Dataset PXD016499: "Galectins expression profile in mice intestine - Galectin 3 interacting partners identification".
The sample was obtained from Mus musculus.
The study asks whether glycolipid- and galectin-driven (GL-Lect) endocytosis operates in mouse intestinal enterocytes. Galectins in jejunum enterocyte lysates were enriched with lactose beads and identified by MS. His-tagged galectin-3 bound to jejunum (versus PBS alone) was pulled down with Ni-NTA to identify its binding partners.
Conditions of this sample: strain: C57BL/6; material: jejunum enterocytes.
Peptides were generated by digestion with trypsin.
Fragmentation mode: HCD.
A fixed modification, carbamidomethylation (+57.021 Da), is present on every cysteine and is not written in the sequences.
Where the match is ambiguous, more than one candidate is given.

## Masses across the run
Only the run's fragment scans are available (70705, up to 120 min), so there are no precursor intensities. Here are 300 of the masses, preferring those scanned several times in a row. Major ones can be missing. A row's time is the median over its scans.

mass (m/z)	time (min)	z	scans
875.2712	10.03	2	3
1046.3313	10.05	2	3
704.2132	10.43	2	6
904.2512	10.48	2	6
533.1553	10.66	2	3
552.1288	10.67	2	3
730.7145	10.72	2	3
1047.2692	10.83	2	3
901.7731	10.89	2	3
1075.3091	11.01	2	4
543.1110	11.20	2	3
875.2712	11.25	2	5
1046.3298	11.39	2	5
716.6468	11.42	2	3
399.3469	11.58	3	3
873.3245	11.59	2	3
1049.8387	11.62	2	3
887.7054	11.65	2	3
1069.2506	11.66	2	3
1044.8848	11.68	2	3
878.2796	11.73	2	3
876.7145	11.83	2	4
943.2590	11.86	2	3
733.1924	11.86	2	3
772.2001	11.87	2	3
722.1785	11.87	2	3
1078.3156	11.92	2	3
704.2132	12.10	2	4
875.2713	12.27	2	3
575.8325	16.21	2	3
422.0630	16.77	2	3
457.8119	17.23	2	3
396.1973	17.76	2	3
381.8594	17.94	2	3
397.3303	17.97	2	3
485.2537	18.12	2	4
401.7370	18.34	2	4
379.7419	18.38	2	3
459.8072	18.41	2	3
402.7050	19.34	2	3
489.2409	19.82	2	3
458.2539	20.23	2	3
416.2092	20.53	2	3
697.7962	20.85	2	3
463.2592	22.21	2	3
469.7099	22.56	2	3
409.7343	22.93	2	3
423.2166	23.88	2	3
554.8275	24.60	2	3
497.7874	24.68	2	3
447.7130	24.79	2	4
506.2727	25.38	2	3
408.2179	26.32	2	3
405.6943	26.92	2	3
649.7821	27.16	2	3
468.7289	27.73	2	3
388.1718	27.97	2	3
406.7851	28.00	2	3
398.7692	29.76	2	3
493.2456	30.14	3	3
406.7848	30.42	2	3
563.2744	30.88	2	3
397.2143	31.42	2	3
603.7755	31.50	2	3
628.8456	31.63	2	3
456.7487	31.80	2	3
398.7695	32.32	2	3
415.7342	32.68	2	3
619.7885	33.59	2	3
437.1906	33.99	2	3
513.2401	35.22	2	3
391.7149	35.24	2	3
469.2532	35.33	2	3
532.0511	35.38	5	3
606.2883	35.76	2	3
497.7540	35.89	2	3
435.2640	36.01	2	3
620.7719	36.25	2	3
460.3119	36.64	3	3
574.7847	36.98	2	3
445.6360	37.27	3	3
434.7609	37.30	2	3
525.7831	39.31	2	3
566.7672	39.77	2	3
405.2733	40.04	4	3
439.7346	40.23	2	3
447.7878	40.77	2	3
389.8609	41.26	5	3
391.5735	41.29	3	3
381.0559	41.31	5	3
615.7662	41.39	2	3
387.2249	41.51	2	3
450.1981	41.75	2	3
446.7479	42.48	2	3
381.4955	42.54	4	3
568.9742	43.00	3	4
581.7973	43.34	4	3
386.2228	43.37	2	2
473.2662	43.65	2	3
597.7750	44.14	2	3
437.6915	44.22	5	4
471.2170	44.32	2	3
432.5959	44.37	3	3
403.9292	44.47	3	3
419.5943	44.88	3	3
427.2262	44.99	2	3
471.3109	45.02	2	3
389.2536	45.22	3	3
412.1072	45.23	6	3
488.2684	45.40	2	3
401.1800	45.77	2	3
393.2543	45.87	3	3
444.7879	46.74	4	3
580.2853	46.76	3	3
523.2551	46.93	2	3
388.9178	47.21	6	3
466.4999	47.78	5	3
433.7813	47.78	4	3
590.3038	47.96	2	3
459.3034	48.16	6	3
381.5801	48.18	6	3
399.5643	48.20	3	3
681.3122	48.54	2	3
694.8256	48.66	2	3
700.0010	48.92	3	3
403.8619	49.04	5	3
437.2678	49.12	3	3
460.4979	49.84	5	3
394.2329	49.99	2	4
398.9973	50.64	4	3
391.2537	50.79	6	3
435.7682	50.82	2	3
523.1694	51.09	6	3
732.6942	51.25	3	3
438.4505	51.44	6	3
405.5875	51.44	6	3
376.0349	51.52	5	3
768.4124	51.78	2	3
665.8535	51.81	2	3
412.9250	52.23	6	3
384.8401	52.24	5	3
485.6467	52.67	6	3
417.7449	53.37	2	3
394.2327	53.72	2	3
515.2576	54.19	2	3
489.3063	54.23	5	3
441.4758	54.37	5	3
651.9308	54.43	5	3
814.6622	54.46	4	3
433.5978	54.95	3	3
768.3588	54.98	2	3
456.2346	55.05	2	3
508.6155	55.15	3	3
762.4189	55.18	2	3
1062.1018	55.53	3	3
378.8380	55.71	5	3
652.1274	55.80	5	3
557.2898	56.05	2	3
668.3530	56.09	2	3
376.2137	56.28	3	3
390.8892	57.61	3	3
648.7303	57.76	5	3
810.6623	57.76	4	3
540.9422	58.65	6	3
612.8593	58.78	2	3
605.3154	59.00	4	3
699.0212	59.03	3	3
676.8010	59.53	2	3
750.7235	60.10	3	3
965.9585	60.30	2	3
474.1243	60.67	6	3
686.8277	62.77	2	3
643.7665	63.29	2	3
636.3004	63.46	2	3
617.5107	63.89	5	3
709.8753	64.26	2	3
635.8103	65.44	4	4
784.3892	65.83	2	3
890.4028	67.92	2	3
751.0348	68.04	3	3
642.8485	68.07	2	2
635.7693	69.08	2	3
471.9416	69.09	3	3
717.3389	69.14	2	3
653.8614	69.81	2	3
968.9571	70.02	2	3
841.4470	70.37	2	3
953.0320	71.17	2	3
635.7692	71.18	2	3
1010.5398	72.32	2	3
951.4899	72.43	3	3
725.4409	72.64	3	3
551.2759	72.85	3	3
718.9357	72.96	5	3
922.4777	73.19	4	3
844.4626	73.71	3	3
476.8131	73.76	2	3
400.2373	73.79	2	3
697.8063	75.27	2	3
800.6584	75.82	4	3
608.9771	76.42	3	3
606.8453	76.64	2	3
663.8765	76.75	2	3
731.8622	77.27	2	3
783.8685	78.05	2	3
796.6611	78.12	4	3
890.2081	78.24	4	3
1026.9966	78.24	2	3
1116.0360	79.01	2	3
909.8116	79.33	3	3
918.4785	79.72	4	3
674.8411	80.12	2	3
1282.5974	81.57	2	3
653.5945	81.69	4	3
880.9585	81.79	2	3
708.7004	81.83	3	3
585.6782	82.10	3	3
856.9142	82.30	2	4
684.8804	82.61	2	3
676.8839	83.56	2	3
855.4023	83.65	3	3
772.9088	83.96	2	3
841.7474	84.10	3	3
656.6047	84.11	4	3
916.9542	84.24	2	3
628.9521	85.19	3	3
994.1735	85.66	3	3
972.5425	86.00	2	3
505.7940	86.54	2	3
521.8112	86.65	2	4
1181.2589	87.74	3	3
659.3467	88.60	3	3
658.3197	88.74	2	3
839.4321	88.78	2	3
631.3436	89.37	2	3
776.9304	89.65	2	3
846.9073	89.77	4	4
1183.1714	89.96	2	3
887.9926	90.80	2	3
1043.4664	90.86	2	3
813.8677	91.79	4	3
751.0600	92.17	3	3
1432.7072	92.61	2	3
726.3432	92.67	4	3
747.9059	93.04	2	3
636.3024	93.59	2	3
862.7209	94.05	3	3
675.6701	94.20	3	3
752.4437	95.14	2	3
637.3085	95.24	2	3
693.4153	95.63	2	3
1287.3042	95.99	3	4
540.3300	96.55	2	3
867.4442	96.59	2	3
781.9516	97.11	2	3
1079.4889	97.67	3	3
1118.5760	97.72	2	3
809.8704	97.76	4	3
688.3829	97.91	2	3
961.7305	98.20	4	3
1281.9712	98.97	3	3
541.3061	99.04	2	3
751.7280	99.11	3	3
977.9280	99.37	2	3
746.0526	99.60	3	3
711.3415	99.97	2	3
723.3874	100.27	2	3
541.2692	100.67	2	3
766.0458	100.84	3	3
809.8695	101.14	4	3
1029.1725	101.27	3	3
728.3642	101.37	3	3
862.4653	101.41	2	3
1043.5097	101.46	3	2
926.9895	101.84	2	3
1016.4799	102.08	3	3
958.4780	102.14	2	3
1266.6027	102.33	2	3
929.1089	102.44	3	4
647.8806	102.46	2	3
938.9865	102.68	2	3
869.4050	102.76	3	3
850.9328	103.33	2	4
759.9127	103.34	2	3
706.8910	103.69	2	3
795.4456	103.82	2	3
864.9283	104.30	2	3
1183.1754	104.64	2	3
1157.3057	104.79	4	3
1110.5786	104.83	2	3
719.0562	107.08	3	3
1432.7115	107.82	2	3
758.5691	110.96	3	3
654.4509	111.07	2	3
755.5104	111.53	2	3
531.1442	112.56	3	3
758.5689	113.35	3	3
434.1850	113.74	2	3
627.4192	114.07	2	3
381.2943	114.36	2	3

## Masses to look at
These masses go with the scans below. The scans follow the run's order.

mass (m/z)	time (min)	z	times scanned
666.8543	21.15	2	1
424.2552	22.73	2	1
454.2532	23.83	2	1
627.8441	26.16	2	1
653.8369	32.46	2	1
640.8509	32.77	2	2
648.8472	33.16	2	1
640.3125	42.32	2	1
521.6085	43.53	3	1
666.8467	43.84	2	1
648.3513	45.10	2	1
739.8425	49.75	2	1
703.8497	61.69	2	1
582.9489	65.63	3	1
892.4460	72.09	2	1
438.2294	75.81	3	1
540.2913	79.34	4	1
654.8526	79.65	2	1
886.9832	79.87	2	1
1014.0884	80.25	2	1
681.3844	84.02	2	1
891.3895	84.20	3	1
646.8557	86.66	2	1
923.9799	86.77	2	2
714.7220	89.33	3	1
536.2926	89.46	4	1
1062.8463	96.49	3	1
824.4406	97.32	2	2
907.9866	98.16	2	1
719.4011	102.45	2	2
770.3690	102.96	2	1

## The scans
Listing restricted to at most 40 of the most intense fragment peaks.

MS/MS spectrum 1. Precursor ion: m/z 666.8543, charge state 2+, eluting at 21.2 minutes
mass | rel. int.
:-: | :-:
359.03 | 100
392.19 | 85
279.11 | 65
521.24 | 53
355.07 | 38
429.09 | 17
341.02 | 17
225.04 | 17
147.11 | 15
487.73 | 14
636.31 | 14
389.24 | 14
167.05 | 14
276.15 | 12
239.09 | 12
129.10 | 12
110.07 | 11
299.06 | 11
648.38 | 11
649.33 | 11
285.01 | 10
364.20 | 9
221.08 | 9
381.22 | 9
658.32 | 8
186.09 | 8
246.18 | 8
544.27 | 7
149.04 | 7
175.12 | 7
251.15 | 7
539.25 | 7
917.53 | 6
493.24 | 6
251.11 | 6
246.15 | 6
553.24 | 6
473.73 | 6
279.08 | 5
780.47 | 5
Assigned peaks:
147.11,y1+ +K
246.18,y2+ +V
780.47,y7+
917.53,y8+ +H
186.09,b2+ +NA
553.24,b5+ +TEH
487.73,b9++
544.27,b10++ +L
129.10,y1-H2O+
110.07,H immonium
Sequences that fit:
#1 NATEHVQGHLVK (fairly confident)

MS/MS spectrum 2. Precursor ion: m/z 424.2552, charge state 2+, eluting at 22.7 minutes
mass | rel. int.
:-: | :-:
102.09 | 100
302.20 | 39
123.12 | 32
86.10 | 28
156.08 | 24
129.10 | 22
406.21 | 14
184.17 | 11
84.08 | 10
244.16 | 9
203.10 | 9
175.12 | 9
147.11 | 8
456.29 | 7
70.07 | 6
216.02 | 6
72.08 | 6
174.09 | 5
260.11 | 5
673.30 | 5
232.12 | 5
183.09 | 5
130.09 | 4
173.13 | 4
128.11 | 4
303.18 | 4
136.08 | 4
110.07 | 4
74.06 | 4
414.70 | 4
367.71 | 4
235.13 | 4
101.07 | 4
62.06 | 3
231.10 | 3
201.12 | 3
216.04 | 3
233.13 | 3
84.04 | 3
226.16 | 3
Assigned peaks:
147.11,y1+ +K
244.16,y2+ +P
367.71,y6++
201.12,b2+ +LS
129.10,y1-H2O+
130.09,y1-NH3+
226.16,y2-H2O+
173.13,a2+
70.07,P immonium
84.04,Q-NH3 immonium
84.08,K-NH3 immonium
86.10,L/I immonium
101.07,Q immonium
Sequences that fit:
#1 LSQKFPK (leaning)

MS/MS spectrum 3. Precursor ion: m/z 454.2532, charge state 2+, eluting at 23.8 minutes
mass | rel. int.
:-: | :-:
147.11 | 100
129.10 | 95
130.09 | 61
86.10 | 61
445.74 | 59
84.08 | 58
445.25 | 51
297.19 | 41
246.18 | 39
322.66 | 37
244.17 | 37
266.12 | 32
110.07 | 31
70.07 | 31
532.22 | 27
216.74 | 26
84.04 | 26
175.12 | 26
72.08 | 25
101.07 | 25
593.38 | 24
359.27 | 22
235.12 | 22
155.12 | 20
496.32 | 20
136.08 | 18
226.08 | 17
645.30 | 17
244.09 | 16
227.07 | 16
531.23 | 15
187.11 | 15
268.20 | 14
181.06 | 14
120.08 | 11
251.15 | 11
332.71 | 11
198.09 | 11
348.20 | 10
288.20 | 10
Assigned peaks:
147.11,y1+ +K
246.18,y2+ +V
359.27,y3+ +L
496.32,y4+ +H
593.38,y5+ +P
297.19,y5++
332.71,y6++ +A
244.09,b2+ +QD
129.10,y1-H2O+
130.09,y1-NH3+
226.08,b2-H2O+
227.07,b2-NH3+
531.23,b5-H2O+
532.22,b5-NH3+
266.12,b5-H2O++
645.30,b6-NH3+
322.66,b6-H2O++
101.07,a1+
445.25,parent-H2O++
445.74,parent-NH3++
235.12,PH internal
251.15,HL internal
348.20,PHL internal
70.07,P immonium
72.08,V immonium
84.04,Q-NH3 immonium
84.08,K-NH3 immonium
86.10,L/I immonium
110.07,H immonium
Sequences that fit:
#1 QDAPHLVK (confident)

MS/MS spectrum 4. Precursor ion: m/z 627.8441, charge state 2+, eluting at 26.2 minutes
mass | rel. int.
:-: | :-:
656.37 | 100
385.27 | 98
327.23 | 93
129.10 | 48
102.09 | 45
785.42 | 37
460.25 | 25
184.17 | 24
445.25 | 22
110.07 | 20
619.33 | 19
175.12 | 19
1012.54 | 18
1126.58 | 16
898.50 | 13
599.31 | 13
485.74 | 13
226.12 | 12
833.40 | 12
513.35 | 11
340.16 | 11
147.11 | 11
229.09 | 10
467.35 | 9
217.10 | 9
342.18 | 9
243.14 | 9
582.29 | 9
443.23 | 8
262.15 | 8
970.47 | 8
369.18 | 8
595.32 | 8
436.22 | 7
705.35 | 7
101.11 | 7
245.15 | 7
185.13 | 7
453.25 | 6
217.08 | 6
Assigned peaks:
175.12,y1+ +R
460.25,y4+ +PST
656.37,y6+ +PV
785.42,y7+ +E
898.50,y8+ +L
1012.54,y9+ +N
1126.58,y10+ +N
243.14,b2+ +KN
599.31,b5+ +NLE
443.23,y4-NH3+
226.12,b2-NH3+
340.16,b3-NH3+
453.25,b4-NH3+
582.29,b5-NH3+
101.11,a1+
619.33,parent-NH3++
342.18,NNL internal
Sequences that fit:
#1 KNNLEPVPSTR (confident)

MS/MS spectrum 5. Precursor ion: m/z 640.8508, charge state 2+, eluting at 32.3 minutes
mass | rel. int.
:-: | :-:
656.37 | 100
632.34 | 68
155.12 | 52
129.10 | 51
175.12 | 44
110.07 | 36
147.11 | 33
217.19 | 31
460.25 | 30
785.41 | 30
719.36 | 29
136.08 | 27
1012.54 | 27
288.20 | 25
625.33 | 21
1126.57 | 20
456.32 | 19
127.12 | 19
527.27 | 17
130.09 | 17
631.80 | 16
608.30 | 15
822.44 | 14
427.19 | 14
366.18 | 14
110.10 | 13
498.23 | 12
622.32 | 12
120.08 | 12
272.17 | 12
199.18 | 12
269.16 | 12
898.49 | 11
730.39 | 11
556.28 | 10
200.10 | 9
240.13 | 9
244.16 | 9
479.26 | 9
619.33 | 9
Compared with scan 4, the neutral mass is about 26.01 Da heavier. Shared peaks include that scan's y1+, y4+, y6+, y7+, y8+, y9+ and y10+. Shifted by that mass: scan 4's b2+ to 269.16, b5+ to 625.33.
Assigned peaks:
175.12,y1+ +R
460.25,y4+ +PST
656.37,y6+ +PV
785.41,y7+ +E
898.49,y8+ +L
1012.54,y9+ +N
1126.57,y10+ +N
155.12,b1+ +(+26)-K
269.16,b2+ +N
625.33,b5+ +NLE
366.18,b3-NH3+
479.26,b4-NH3+
608.30,b5-NH3+
127.12,a1+
632.34,parent-NH3++
Sequences that fit:
#1 (+26)-KNNLEPVPSTR (fairly confident)

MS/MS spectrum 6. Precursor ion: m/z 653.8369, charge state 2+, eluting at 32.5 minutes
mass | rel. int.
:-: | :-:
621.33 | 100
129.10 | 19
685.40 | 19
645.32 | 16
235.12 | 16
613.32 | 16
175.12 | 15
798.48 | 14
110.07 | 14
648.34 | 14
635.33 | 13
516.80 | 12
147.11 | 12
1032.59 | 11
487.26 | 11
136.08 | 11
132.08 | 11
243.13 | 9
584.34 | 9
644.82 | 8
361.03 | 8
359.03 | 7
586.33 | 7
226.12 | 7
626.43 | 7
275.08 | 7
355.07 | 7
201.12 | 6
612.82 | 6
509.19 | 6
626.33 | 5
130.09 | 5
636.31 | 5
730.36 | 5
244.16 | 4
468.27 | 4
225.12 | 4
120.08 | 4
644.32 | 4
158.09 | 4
Assigned peaks:
175.12,y1+ +R
487.26,y5+
586.33,y6+ +V
685.40,y7+ +V
798.48,y8+ +I
468.27,y9++ +H
1032.59,y10+ +P
516.80,y10++
275.08,b2+ +NC
509.19,b4+ +PH
158.09,y1-NH3+
645.32,parent-NH3++
110.07,H immonium
Sequences that fit:
#1 NCPHIVVGTPGR (confident)

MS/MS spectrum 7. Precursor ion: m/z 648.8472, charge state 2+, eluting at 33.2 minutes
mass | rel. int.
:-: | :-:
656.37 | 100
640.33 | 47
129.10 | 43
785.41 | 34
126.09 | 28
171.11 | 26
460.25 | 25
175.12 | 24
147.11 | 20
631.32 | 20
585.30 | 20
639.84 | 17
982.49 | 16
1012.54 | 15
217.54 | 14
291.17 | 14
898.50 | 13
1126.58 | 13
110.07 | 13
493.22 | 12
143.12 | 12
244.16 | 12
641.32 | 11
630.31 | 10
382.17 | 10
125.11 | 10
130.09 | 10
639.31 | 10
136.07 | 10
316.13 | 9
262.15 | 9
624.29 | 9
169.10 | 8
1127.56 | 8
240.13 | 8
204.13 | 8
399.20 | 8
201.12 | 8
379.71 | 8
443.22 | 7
Against scan 4, the neutral mass is about 42.01 Da heavier. The peaks in common include scan 4's y1+, y4+, y6+, y7+, y8+, y9+ and y10+. Shifted by that mass: that scan's b5+ to 641.32.
Assigned peaks:
175.12,y1+ +R
460.25,y4+ +PST
656.37,y6+ +PV
785.41,y7+ +E
898.50,y8+ +L
1012.54,y9+ +N
1126.58,y10+ +N
171.11,b1+ +(ac)-K
399.20,b3+ +NN
641.32,b5+ +LE
443.22,y4-NH3+
382.17,b3-NH3+
624.29,b5-NH3+
143.12,a1+
639.84,parent-H2O++
640.33,parent-NH3++
Sequences that fit:
#1 (ac)-KNNLEPVPSTR (fairly confident)

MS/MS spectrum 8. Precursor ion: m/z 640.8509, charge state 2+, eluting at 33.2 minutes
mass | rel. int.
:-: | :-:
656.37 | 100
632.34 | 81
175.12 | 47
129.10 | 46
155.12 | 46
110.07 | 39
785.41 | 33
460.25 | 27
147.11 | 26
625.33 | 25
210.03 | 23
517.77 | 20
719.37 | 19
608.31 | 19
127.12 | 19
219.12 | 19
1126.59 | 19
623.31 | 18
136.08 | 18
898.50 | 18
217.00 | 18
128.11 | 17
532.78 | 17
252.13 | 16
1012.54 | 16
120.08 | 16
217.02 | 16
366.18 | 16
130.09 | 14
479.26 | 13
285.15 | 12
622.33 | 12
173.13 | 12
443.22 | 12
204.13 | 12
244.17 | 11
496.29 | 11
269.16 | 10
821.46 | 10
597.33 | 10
Same precursor as scan 5. The peaks in common include scan 5's b5+, y1+, y4+, y6+, y7+, y8+, y9+ and y10+.
Assigned peaks:
175.12,y1+ +R
460.25,y4+ +PST
656.37,y6+ +PV
785.41,y7+ +E
898.50,y8+ +L
1012.54,y9+ +N
1126.59,y10+ +N
155.12,b1+ +(+26)-K
269.16,b2+ +N
496.29,b4+ +NL
625.33,b5+ +E
821.46,b7+ +PV
443.22,y4-NH3+
252.13,b2-NH3+
366.18,b3-NH3+
479.26,b4-NH3+
608.31,b5-NH3+
127.12,a1+
597.33,a5+
632.34,parent-NH3++
Sequences that fit:
#1 (+26)-KNNLEPVPSTR (fairly confident)

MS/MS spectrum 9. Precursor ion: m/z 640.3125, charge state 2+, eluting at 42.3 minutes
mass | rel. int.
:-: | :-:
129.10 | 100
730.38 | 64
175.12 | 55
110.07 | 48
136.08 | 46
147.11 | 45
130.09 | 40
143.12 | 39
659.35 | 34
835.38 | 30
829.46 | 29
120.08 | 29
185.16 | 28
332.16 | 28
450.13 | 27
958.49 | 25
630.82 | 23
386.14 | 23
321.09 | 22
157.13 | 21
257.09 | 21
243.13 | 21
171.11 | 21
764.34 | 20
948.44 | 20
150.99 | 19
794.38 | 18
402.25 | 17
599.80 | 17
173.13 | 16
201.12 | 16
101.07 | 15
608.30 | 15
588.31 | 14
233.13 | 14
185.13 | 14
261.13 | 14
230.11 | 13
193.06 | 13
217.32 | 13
Assigned peaks:
147.11,y1+ +K
764.34,y6+
835.38,y7+ +A
185.13,b2+ +AL
332.16,b3+ +M(ox)
129.10,y1-H2O+
130.09,y1-NH3+
157.13,a2+
110.07,H immonium
136.08,Y immonium
Sequences that fit:
#1 ALM(ox)LAMGYHEK (confident)

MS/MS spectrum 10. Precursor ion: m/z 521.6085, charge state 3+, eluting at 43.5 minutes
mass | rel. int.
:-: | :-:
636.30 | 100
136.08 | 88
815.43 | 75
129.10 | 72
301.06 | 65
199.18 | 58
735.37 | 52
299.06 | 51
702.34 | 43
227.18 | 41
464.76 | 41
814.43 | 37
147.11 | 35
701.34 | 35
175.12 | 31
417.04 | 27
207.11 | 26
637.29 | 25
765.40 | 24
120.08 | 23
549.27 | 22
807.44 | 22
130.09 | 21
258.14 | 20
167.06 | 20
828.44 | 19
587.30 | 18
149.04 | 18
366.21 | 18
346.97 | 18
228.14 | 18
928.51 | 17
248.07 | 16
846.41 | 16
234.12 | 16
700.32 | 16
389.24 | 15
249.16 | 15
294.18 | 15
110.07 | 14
Assigned peaks:
147.11,y1+ +K
389.24,y3+ +LE
549.27,y4+ +C
636.30,y5+ +S
735.37,y6+ +V
828.44,b7+
129.10,y1-H2O+
130.09,y1-NH3+
258.14,y2-H2O+
846.41,y7-NH3+
Sequences that fit:
#1 LKELESQVSCLEK (fairly confident)

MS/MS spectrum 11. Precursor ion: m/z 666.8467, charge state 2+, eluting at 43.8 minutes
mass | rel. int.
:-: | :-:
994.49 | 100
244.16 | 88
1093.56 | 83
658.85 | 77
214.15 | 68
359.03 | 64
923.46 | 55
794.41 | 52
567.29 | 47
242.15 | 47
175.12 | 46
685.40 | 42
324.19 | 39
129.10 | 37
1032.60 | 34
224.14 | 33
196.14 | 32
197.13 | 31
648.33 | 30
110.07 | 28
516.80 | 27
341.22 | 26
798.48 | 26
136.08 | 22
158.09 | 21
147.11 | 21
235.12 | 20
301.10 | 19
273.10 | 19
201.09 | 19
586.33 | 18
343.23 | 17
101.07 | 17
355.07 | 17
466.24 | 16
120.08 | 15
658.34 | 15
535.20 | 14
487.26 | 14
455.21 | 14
Compared with scan 6, the neutral mass is about 26.02 Da heavier. Recurring here: that scan's y1+, y5+, y6+, y7+, y8+, y10+ and y10++. Shifted by that mass: scan 6's b2+ to 301.10, b4+ to 535.20.
Assigned peaks:
175.12,y1+ +R
487.26,y5+
586.33,y6+ +V
685.40,y7+ +V
798.48,y8+ +I
1032.60,y10+ +PH
516.80,y10++
301.10,b2+ +(+26)-NC
535.20,b4+ +PH
158.09,y1-NH3+
273.10,a2+
658.34,parent-NH3++
110.07,H immonium
Sequences that fit:
#1 (+26)-NCPHIVVGTPGR (fairly confident)

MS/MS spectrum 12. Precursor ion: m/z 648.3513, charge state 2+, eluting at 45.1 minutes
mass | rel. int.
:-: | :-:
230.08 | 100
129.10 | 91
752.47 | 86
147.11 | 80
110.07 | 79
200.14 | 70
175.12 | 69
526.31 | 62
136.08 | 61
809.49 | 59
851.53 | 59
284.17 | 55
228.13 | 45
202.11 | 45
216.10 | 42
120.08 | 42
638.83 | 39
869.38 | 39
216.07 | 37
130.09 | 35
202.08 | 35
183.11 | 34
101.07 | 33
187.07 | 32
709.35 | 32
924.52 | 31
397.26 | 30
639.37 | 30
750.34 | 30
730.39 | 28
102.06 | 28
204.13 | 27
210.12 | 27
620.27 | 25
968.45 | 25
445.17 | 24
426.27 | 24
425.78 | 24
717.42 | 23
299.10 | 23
Assigned peaks:
147.11,y1+ +K
284.17,y2+ +H
397.26,y3+ +L
752.47,y6+ +LIE
851.53,y7+ +V
426.27,y7++
230.08,b2+ +ND
445.17,b4+ +SQ
129.10,y1-H2O+
130.09,y1-NH3+
299.10,b3-H2O+
202.08,a2+
200.14,QV-CO internal
216.10,SQ internal
228.13,QV internal
101.07,Q immonium
102.06,E immonium
110.07,H immonium
Sequences that fit:
#1 NDSQVLIELHK (confident)

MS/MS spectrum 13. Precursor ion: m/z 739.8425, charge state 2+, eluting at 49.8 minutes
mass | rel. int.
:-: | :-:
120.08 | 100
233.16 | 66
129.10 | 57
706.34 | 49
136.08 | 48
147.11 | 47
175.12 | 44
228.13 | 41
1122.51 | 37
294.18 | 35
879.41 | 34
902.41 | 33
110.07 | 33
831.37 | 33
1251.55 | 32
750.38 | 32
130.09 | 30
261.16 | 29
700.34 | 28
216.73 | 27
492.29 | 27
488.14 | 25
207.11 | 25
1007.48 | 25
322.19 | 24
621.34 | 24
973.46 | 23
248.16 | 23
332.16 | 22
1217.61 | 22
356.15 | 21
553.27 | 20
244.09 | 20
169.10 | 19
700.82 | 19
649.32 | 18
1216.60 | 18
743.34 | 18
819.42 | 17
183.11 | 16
Assigned peaks:
175.12,y1+ +R
322.19,y2+ +F
492.29,y4+ +AV
621.34,y5+ +E
750.38,y6+ +E
879.41,y7+ +E
1007.48,y8+ +Q
1122.51,y9+ +D
1251.55,y10+ +E
228.13,b2+ +IN
120.08,F immonium
Sequences that fit:
#1 INEDQEEEAVFR (confident)

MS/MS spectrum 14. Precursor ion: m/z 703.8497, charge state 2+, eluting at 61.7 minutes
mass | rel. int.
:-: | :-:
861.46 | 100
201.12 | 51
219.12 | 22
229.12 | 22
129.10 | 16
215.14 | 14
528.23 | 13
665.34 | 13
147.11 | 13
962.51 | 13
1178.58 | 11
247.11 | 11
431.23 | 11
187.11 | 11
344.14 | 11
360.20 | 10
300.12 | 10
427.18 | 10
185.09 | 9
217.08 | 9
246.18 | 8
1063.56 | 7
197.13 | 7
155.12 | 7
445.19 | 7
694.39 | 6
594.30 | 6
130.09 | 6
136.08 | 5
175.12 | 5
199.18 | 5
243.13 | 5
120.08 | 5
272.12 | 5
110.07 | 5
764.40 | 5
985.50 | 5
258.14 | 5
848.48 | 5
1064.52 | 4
Assigned peaks:
175.12,y1+ +R
594.30,y5+
665.34,y6+ +A
764.40,y7+ +V
861.46,y8+ +P
431.23,y8++
962.51,y9+ +T
1063.56,y10+ +T
1178.58,y11+ +D
229.12,b2+ +DI
344.14,b3+ +D
445.19,b4+ +T
427.18,b4-H2O+
528.23,b5-H2O+
201.12,a2+
197.13,PV internal
217.08,DT internal
120.08,F immonium
Sequences that fit:
#1 DIDTTPVANTFGR (confident)

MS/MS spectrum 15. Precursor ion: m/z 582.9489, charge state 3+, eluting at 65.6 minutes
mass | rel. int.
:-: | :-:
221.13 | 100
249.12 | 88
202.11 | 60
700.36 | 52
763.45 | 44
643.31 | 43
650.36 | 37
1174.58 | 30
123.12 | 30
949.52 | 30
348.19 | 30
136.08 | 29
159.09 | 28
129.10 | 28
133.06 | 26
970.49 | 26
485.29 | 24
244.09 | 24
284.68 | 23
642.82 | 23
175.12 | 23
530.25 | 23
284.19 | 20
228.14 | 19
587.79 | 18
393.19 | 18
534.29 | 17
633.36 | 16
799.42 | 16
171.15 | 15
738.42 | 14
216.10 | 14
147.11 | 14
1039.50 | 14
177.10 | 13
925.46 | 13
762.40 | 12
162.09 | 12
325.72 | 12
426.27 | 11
Assigned peaks:
147.11,y1+ +K
534.29,y5+
633.36,y6+ +V
762.40,y7+ +E
925.46,y8+ +Y
1039.50,y9+ +N
244.09,b2+ +DQ
129.10,y1-H2O+
216.10,a2+
136.08,Y immonium
Sequences that fit:
#1 DQFGFINYEVGDSKK (fairly confident)

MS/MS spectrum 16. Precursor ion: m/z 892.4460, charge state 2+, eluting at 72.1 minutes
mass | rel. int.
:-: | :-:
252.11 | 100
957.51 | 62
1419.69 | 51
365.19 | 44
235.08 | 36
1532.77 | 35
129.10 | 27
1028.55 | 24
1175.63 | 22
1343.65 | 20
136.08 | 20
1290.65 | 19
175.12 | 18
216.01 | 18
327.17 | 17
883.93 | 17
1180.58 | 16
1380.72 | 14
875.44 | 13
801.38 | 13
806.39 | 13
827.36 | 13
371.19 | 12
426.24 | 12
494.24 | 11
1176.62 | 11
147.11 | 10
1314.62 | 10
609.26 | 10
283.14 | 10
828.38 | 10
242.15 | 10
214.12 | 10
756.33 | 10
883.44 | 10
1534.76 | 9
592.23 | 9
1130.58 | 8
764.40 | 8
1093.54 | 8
Assigned peaks:
175.12,y1+ +R
957.51,y8+
1028.55,y9+ +A
1175.63,y10+ +F
1290.65,y11+ +D
1419.69,y12+ +E
1532.77,y13+ +I
252.11,b2+ +NH
365.19,b3+ +I
494.24,b4+ +E
609.26,b5+ +D
756.33,b6+ +F
827.36,b7+ +A
235.08,b2-NH3+
592.23,b5-NH3+
883.44,parent-H2O++
883.93,parent-NH3++
Sequences that fit:
#1 NHIEDFAPEVAWVTR (confident)

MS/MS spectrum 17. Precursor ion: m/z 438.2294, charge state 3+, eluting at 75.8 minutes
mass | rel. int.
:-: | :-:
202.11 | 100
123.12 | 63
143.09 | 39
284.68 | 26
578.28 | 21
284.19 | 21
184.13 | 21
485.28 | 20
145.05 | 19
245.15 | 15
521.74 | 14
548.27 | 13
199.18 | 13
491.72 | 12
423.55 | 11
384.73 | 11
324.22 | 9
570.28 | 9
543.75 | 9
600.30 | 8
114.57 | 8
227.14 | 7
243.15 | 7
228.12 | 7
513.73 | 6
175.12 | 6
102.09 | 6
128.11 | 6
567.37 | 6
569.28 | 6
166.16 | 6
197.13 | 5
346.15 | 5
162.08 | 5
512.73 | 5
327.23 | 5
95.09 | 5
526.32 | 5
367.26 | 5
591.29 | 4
Assigned peaks: none made
Sequences that fit: none found

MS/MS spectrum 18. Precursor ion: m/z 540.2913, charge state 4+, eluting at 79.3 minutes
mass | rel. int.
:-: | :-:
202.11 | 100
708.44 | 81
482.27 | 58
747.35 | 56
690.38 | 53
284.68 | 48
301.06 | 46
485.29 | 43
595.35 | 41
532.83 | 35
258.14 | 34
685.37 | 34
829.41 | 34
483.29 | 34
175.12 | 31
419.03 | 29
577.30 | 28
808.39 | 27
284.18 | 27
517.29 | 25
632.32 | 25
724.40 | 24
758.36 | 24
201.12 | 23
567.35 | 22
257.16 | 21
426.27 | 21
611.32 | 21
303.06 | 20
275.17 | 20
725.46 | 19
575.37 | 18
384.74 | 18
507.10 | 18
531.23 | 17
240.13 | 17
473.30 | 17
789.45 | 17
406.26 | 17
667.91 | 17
Assigned peaks:
275.17,y2+ +QK
517.29,y4+ +EI
632.32,y5+ +D
747.35,y6+ +D
482.27,b4+
595.35,b5+ +L
708.44,b6+ +I
483.29,b8++ +KE
532.83,b9++ +V
257.16,y2-H2O+
258.14,y2-NH3+
175.12,b3-H2O++
567.35,PDLIK internal
Sequences that fit:
#1 RLPDLIKEVLSM(ox)DDEIQK (confident)

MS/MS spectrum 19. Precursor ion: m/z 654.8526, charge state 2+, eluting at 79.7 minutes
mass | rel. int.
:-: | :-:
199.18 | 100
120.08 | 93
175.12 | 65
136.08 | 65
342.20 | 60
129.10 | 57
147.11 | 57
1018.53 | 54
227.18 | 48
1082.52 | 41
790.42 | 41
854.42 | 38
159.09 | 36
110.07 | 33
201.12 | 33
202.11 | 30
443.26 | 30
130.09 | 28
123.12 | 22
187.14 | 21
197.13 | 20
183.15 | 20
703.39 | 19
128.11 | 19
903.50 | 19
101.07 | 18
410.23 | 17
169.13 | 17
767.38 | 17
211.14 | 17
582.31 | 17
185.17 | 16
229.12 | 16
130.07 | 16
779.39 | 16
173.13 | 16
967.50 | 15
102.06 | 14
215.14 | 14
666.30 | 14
Assigned peaks:
175.12,y1+ +R
582.31,y4+ +FLM(ox)
767.38,y6+ +NA
854.42,y7+ +S
967.50,y8+ +L
1082.52,y9+ +D
227.18,b2+ +IL
342.20,b3+ +D
703.39,y6-CH4SO+
790.42,y7-CH4SO+
1018.53,y9-CH4SO+
199.18,a2+
120.08,F immonium
Sequences that fit:
#1 ILDLSNAFLM(ox)R (confident)

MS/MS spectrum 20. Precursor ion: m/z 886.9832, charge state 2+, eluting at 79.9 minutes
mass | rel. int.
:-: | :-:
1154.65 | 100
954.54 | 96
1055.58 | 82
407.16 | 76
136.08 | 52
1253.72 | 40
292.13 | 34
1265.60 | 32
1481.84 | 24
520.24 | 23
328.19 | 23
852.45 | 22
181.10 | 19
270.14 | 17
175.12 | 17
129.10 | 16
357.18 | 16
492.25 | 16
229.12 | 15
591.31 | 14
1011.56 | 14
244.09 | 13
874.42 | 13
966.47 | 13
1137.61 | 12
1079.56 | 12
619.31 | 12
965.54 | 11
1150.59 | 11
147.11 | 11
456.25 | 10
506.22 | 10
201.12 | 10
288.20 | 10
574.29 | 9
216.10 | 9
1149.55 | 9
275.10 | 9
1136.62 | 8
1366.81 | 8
Assigned peaks:
175.12,y1+ +R
954.54,y8+
1055.58,y9+ +T
1154.65,y10+ +V
1253.72,y11+ +V
1366.81,y12+ +L
1481.84,y13+ +D
292.13,b2+ +YQ
407.16,b3+ +D
520.24,b4+ +L
619.31,b5+ +V
275.10,b2-NH3+
492.25,a4+
591.31,a5+
201.12,VT internal
216.10,QD-CO internal
229.12,DL internal
244.09,QD internal
328.19,DLV internal
357.18,QDL internal
456.25,QDLV internal
136.08,Y immonium
Sequences that fit:
#1 YQDLVVTPIQQALER (confident)

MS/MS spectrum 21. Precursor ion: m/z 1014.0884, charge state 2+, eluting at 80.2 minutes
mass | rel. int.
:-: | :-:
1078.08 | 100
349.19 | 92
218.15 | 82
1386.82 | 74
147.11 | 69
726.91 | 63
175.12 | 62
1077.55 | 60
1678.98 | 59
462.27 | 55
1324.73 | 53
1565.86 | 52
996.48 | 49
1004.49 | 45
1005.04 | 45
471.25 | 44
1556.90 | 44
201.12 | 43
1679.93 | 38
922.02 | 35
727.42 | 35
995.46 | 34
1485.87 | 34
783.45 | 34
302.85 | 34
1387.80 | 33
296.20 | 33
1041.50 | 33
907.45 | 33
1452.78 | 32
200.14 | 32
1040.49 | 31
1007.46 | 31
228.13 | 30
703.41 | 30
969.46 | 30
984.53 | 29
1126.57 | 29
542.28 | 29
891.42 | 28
Assigned peaks:
147.11,y1+ +K
218.15,y2+ +A
349.19,y3+ +M
462.27,y4+ +I
703.41,y6+ +QI
1386.82,y12+
1485.87,y13+ +V
1556.90,y14+ +A
922.02,y17++ +TNA
471.25,b5+
542.28,b6+ +A
1324.73,b13+
1452.78,b14+ +Q
726.91,b14++
1565.86,b15+ +I
783.45,b15++
1678.98,b16+ +I
200.14,y2-H2O+
201.12,y2-NH3+
Sequences that fit:
#1 LATNAAVTVLRVDQIIMAK (confident)

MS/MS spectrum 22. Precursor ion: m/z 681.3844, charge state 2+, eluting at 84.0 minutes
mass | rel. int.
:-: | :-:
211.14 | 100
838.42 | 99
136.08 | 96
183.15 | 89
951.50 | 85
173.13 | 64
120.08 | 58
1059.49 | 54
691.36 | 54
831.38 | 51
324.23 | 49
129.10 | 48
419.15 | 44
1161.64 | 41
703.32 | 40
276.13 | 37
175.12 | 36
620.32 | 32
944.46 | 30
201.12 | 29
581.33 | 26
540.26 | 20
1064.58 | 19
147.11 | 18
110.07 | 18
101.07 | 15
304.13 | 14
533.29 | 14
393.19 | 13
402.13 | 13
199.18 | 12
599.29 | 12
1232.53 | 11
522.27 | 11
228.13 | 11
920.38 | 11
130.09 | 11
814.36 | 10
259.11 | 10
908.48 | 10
Assigned peaks:
175.12,y1+ +R
533.29,y4+ +MVQ
620.32,y5+ +S
691.36,y6+ +A
838.42,y7+ +F
951.50,y8+ +L
1064.58,y9+ +L
1161.64,y10+ +P
581.33,y10++
201.12,b2+ +TV
173.13,a2+
324.23,PLL internal
101.07,Q immonium
120.08,F immonium
Sequences that fit:
#1 TVPLLFASMVQR (confident)

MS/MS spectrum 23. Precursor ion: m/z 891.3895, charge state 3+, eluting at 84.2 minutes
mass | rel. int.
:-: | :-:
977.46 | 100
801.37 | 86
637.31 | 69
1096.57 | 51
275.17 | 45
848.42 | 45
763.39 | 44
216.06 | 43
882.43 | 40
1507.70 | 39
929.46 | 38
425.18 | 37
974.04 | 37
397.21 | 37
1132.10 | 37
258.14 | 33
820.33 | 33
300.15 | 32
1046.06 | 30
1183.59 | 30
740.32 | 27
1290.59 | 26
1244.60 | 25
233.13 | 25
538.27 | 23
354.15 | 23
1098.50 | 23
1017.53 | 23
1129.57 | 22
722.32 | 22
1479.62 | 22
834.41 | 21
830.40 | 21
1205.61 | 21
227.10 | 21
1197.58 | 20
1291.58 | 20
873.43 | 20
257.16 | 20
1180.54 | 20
Assigned peaks:
637.31,y5+
977.46,y8+ +PGW
1290.59,y11+ +PTD
1098.50,y19++
1479.62,b13+
740.32,b13++
Sequences that fit:
#1 TDPYSCSLSHFSPTDPGWPSFMR (tentative)

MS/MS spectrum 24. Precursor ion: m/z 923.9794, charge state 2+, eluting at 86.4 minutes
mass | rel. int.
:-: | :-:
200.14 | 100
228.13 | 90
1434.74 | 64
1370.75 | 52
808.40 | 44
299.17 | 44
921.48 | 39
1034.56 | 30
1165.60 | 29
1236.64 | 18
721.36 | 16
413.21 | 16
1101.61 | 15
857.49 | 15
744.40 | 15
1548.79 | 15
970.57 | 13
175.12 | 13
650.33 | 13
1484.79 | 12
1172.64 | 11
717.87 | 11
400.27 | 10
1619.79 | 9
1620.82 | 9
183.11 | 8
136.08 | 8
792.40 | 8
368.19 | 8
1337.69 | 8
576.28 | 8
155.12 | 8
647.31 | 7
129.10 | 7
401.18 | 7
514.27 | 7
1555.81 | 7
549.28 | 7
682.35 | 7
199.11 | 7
Assigned peaks:
175.12,y1+ +R
549.28,y4+ +NM(ox)L
650.33,y5+ +T
721.36,y6+ +A
808.40,y7+ +S
921.48,y8+ +L
1034.56,y9+ +L
1165.60,y10+ +M
1236.64,y11+ +A
1337.69,y12+ +T
1434.74,y13+ +P
717.87,y13++
1548.79,y14+ +N
228.13,b2+ +NI
299.17,b3+ +A
413.21,b4+ +N
682.35,b7+ +PTA
744.40,y7-CH4SO+
857.49,y8-CH4SO+
970.57,y9-CH4SO+
1101.61,y10-CH4SO+
1172.64,y11-CH4SO+
1370.75,y13-CH4SO+
1484.79,y14-CH4SO+
200.14,a2+
199.11,PT internal
514.27,PTAML internal
Sequences that fit:
#1 NIANPTAMLLSATNM(ox)LR (confident)

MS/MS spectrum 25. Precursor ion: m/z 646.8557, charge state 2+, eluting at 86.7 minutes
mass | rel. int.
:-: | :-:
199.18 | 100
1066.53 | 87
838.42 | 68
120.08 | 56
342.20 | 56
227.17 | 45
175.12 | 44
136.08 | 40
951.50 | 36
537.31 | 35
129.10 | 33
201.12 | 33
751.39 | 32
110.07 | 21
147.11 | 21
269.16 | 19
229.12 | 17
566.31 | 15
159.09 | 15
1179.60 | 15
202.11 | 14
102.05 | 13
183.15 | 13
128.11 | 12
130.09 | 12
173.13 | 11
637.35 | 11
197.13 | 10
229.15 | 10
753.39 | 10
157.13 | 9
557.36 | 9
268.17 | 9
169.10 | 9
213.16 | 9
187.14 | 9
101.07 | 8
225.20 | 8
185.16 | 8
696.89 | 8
Compared with scan 19, this peptide measures about 15.99 Da lighter. The peaks in common include that scan's b2+, b3+ and y1+. Moved by the same mass: that scan's y4+ to 566.31, y6+ to 751.39, y7+ to 838.42, y8+ to 951.50, y9+ to 1066.53.
Assigned peaks:
175.12,y1+ +R
566.31,y4+ +FLM
637.35,y5+ +A
751.39,y6+ +N
838.42,y7+ +S
951.50,y8+ +L
1066.53,y9+ +D
227.17,b2+ +IL
342.20,b3+ +D
199.18,a2+
173.13,LS-CO internal
201.12,LS internal
229.12,LD internal
120.08,F immonium
Sequences that fit:
#1 ILDLSNAFLMR (confident)

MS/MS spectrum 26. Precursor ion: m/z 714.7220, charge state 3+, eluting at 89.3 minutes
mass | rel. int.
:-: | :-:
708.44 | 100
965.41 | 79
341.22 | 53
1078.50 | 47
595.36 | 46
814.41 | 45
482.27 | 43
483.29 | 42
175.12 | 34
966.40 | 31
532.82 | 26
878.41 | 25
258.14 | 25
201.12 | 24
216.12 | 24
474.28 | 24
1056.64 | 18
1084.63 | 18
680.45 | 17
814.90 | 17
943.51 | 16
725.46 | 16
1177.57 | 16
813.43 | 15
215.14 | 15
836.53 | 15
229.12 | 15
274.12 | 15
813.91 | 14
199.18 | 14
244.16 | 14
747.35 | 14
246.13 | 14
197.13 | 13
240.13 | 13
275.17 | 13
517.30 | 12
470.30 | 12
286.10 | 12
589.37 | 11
Against scan 18, the neutral mass is about 15.99 Da lighter. Shared peaks include scan 18's b4+, b5+, b6+, b8++, b9++, y2+, y4+ and y6+.
Assigned peaks:
275.17,y2+ +QK
517.30,y4+ +EI
747.35,y6+ +DD
965.41,y8+ +SM
1078.50,y9+ +L
1177.57,y10+ +V
482.27,b4+
595.36,b5+ +L
708.44,b6+ +I
836.53,b7+ +K
483.29,b8++ +E
532.82,b9++ +V
589.37,b10++ +L
813.43,b14++
258.14,y2-NH3+
175.12,b3-H2O++
474.28,b8-H2O++
680.45,a6+
201.12,LS internal
229.12,DL internal
470.30,DLIK internal
Sequences that fit:
#1 RLPDLIKEVLSMDDEIQK (confident)

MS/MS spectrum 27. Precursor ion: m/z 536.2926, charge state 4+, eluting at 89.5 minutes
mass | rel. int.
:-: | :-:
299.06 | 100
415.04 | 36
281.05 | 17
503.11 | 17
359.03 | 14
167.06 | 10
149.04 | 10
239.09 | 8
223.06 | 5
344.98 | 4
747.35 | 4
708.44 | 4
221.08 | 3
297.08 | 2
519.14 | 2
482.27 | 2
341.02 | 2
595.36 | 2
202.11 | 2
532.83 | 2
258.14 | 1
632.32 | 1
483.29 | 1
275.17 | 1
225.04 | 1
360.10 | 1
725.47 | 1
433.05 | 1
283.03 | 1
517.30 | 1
Same neutral mass as scan 26, at another charge and at about the same time. The peaks in common include that scan's b4+, b5+, b6+, b8++, b9++, y2+, y4+ and y6+.
Assigned peaks:
275.17,y2+ +QK
517.30,y4+ +EI
632.32,y5+ +D
747.35,y6+ +D
482.27,b4+
595.36,b5+ +L
708.44,b6+ +I
483.29,b8++ +KE
532.83,b9++ +V
258.14,y2-NH3+
Sequences that fit:
#1 RLPDLIKEVLSMDDEIQK (fairly confident)

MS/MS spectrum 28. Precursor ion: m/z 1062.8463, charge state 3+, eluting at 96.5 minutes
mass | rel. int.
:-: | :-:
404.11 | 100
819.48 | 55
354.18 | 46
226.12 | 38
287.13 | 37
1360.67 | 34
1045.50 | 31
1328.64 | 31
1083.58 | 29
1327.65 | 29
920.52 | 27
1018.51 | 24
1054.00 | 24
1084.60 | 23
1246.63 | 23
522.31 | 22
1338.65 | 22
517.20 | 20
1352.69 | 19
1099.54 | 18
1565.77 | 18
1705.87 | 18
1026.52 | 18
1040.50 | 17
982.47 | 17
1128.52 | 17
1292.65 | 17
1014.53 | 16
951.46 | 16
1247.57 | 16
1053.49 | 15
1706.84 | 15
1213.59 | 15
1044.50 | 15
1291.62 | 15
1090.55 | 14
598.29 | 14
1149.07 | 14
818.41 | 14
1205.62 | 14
Assigned peaks: none made
Sequences that fit: unassigned

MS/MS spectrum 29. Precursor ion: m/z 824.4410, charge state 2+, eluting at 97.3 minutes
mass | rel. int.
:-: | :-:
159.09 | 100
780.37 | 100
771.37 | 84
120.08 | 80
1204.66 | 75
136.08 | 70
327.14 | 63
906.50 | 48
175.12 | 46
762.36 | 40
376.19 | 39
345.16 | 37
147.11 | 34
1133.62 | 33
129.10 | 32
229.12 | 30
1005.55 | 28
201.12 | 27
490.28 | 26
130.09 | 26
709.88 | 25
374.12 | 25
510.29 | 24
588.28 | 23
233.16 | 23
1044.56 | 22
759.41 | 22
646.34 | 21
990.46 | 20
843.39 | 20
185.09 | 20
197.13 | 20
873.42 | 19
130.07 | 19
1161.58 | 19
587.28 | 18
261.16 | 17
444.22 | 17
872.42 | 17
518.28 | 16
Assigned peaks:
147.11,y1+ +K
518.28,y4+ +ELE
646.34,y5+ +Q
759.41,y6+ +L
906.50,y7+ +F
1005.55,y8+ +V
1133.62,y9+ +Q
1204.66,y10+ +A
345.16,b3+ +ASW
444.22,b4+ +V
129.10,y1-H2O+
130.09,y1-NH3+
327.14,b3-H2O+
872.42,b8-NH3+
233.16,FL-CO internal
261.16,FL internal
120.08,F immonium
159.09,W immonium
Sequences that fit:
#1 ASWVAQVFLQELEK (confident)

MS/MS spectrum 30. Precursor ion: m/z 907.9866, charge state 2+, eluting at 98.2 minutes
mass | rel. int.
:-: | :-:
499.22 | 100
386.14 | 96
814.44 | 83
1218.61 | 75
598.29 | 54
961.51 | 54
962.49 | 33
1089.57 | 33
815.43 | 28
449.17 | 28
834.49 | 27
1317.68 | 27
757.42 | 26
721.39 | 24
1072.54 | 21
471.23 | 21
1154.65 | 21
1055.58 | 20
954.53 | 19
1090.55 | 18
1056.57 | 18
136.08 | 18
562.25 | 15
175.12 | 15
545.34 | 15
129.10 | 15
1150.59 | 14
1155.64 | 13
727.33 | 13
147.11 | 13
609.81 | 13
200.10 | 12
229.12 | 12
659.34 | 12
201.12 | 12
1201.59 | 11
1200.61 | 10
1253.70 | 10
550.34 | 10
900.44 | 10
Assigned peaks:
175.12,y1+ +R
954.53,y8+
1055.58,y9+ +T
1154.65,y10+ +V
449.17,b3+ +(ac)-YQD
562.25,b4+ +L
136.08,Y immonium
Sequences that fit:
#1 (ac)-YQDLVVTPIQQALER (tentative)

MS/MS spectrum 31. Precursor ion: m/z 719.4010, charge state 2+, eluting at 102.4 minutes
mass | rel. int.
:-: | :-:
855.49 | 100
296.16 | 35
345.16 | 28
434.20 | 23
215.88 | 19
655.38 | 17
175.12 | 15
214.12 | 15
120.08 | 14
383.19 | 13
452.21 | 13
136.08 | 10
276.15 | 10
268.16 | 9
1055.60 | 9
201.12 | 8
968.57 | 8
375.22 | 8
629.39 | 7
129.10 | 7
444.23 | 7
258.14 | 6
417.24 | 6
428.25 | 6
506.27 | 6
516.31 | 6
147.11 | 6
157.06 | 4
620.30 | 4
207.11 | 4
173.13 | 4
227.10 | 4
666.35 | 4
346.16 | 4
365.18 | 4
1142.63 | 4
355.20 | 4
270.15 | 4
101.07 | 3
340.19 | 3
Assigned peaks:
175.12,y1+ +R
417.24,y3+ +LE
516.31,y4+ +V
629.39,y5+ +I
855.49,y7+ +PE
428.25,y7++
968.57,y8+ +L
1055.60,y9+ +S
1142.63,y10+ +S
296.16,b3+ +(pyro)-QAL
383.19,b4+ +S
655.38,y12-NH3++
365.18,b4-H2O+
452.21,b5-H2O+
268.16,a3+
355.20,a4+
173.13,LS-CO internal
201.12,LS internal
227.10,PE internal
340.19,LPE internal
101.07,Q immonium
Sequences that fit:
#1 (pyro)-QALSSLPEIVLER (confident)

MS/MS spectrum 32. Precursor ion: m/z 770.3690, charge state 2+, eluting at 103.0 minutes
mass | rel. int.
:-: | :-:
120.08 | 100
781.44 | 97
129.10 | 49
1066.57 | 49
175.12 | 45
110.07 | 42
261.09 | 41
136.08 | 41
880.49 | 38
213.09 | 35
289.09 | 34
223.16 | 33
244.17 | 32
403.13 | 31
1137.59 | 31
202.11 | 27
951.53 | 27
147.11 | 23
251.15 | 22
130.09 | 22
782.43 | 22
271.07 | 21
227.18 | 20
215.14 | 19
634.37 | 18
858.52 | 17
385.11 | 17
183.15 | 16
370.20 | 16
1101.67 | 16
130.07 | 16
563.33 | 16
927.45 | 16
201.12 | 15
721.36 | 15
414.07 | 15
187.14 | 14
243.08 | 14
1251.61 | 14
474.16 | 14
Assigned peaks:
175.12,y1+ +R
563.33,y4+ +FQL
634.37,y5+ +A
781.44,y6+ +F
880.49,y7+ +V
951.53,y8+ +A
1066.57,y9+ +D
1137.59,y10+ +A
289.09,b2+ +(+26)-DM(ox)
403.13,b3+ +N
474.16,b4+ +A
271.07,b2-H2O+
385.11,b3-H2O+
261.09,a2+
120.08,F immonium
Sequences that fit:
#1 (+26)-DM(ox)NADAVFAFQLR (leaning)

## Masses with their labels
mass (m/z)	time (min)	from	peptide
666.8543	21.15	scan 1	NATEHVQGHLVK
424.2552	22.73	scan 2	LSQKFPK (uncertain)
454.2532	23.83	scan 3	QDAPHLVK
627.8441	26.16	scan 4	KNNLEPVPSTR
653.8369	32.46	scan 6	NCPHIVVGTPGR
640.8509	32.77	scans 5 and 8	(+26)-KNNLEPVPSTR
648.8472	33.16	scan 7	(ac)-KNNLEPVPSTR
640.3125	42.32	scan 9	ALM(ox)LAMGYHEK
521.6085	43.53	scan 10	LKELESQVSCLEK
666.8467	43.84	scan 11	(+26)-NCPHIVVGTPGR
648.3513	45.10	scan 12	NDSQVLIELHK
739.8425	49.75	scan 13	INEDQEEEAVFR
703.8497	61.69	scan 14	DIDTTPVANTFGR
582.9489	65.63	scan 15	DQFGFINYEVGDSKK
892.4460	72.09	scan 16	NHIEDFAPEVAWVTR
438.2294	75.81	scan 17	unlabelled
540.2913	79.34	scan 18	RLPDLIKEVLSM(ox)DDEIQK
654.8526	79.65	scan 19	ILDLSNAFLM(ox)R
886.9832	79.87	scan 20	YQDLVVTPIQQALER
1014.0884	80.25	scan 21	LATNAAVTVLRVDQIIMAK
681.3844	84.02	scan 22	TVPLLFASMVQR
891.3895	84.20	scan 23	TDPYSCSLSHFSPTDPGWPSFMR (uncertain)
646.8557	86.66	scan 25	ILDLSNAFLMR
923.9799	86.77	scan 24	NIANPTAMLLSATNM(ox)LR
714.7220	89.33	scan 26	RLPDLIKEVLSMDDEIQK
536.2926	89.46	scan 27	RLPDLIKEVLSMDDEIQK
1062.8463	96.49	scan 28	unlabelled
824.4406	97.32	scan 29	ASWVAQVFLQELEK
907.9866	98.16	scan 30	(ac)-YQDLVVTPIQQALER (only a guess)
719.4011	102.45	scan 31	(pyro)-QALSSLPEIVLER
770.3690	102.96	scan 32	(+26)-DM(ox)NADAVFAFQLR (uncertain)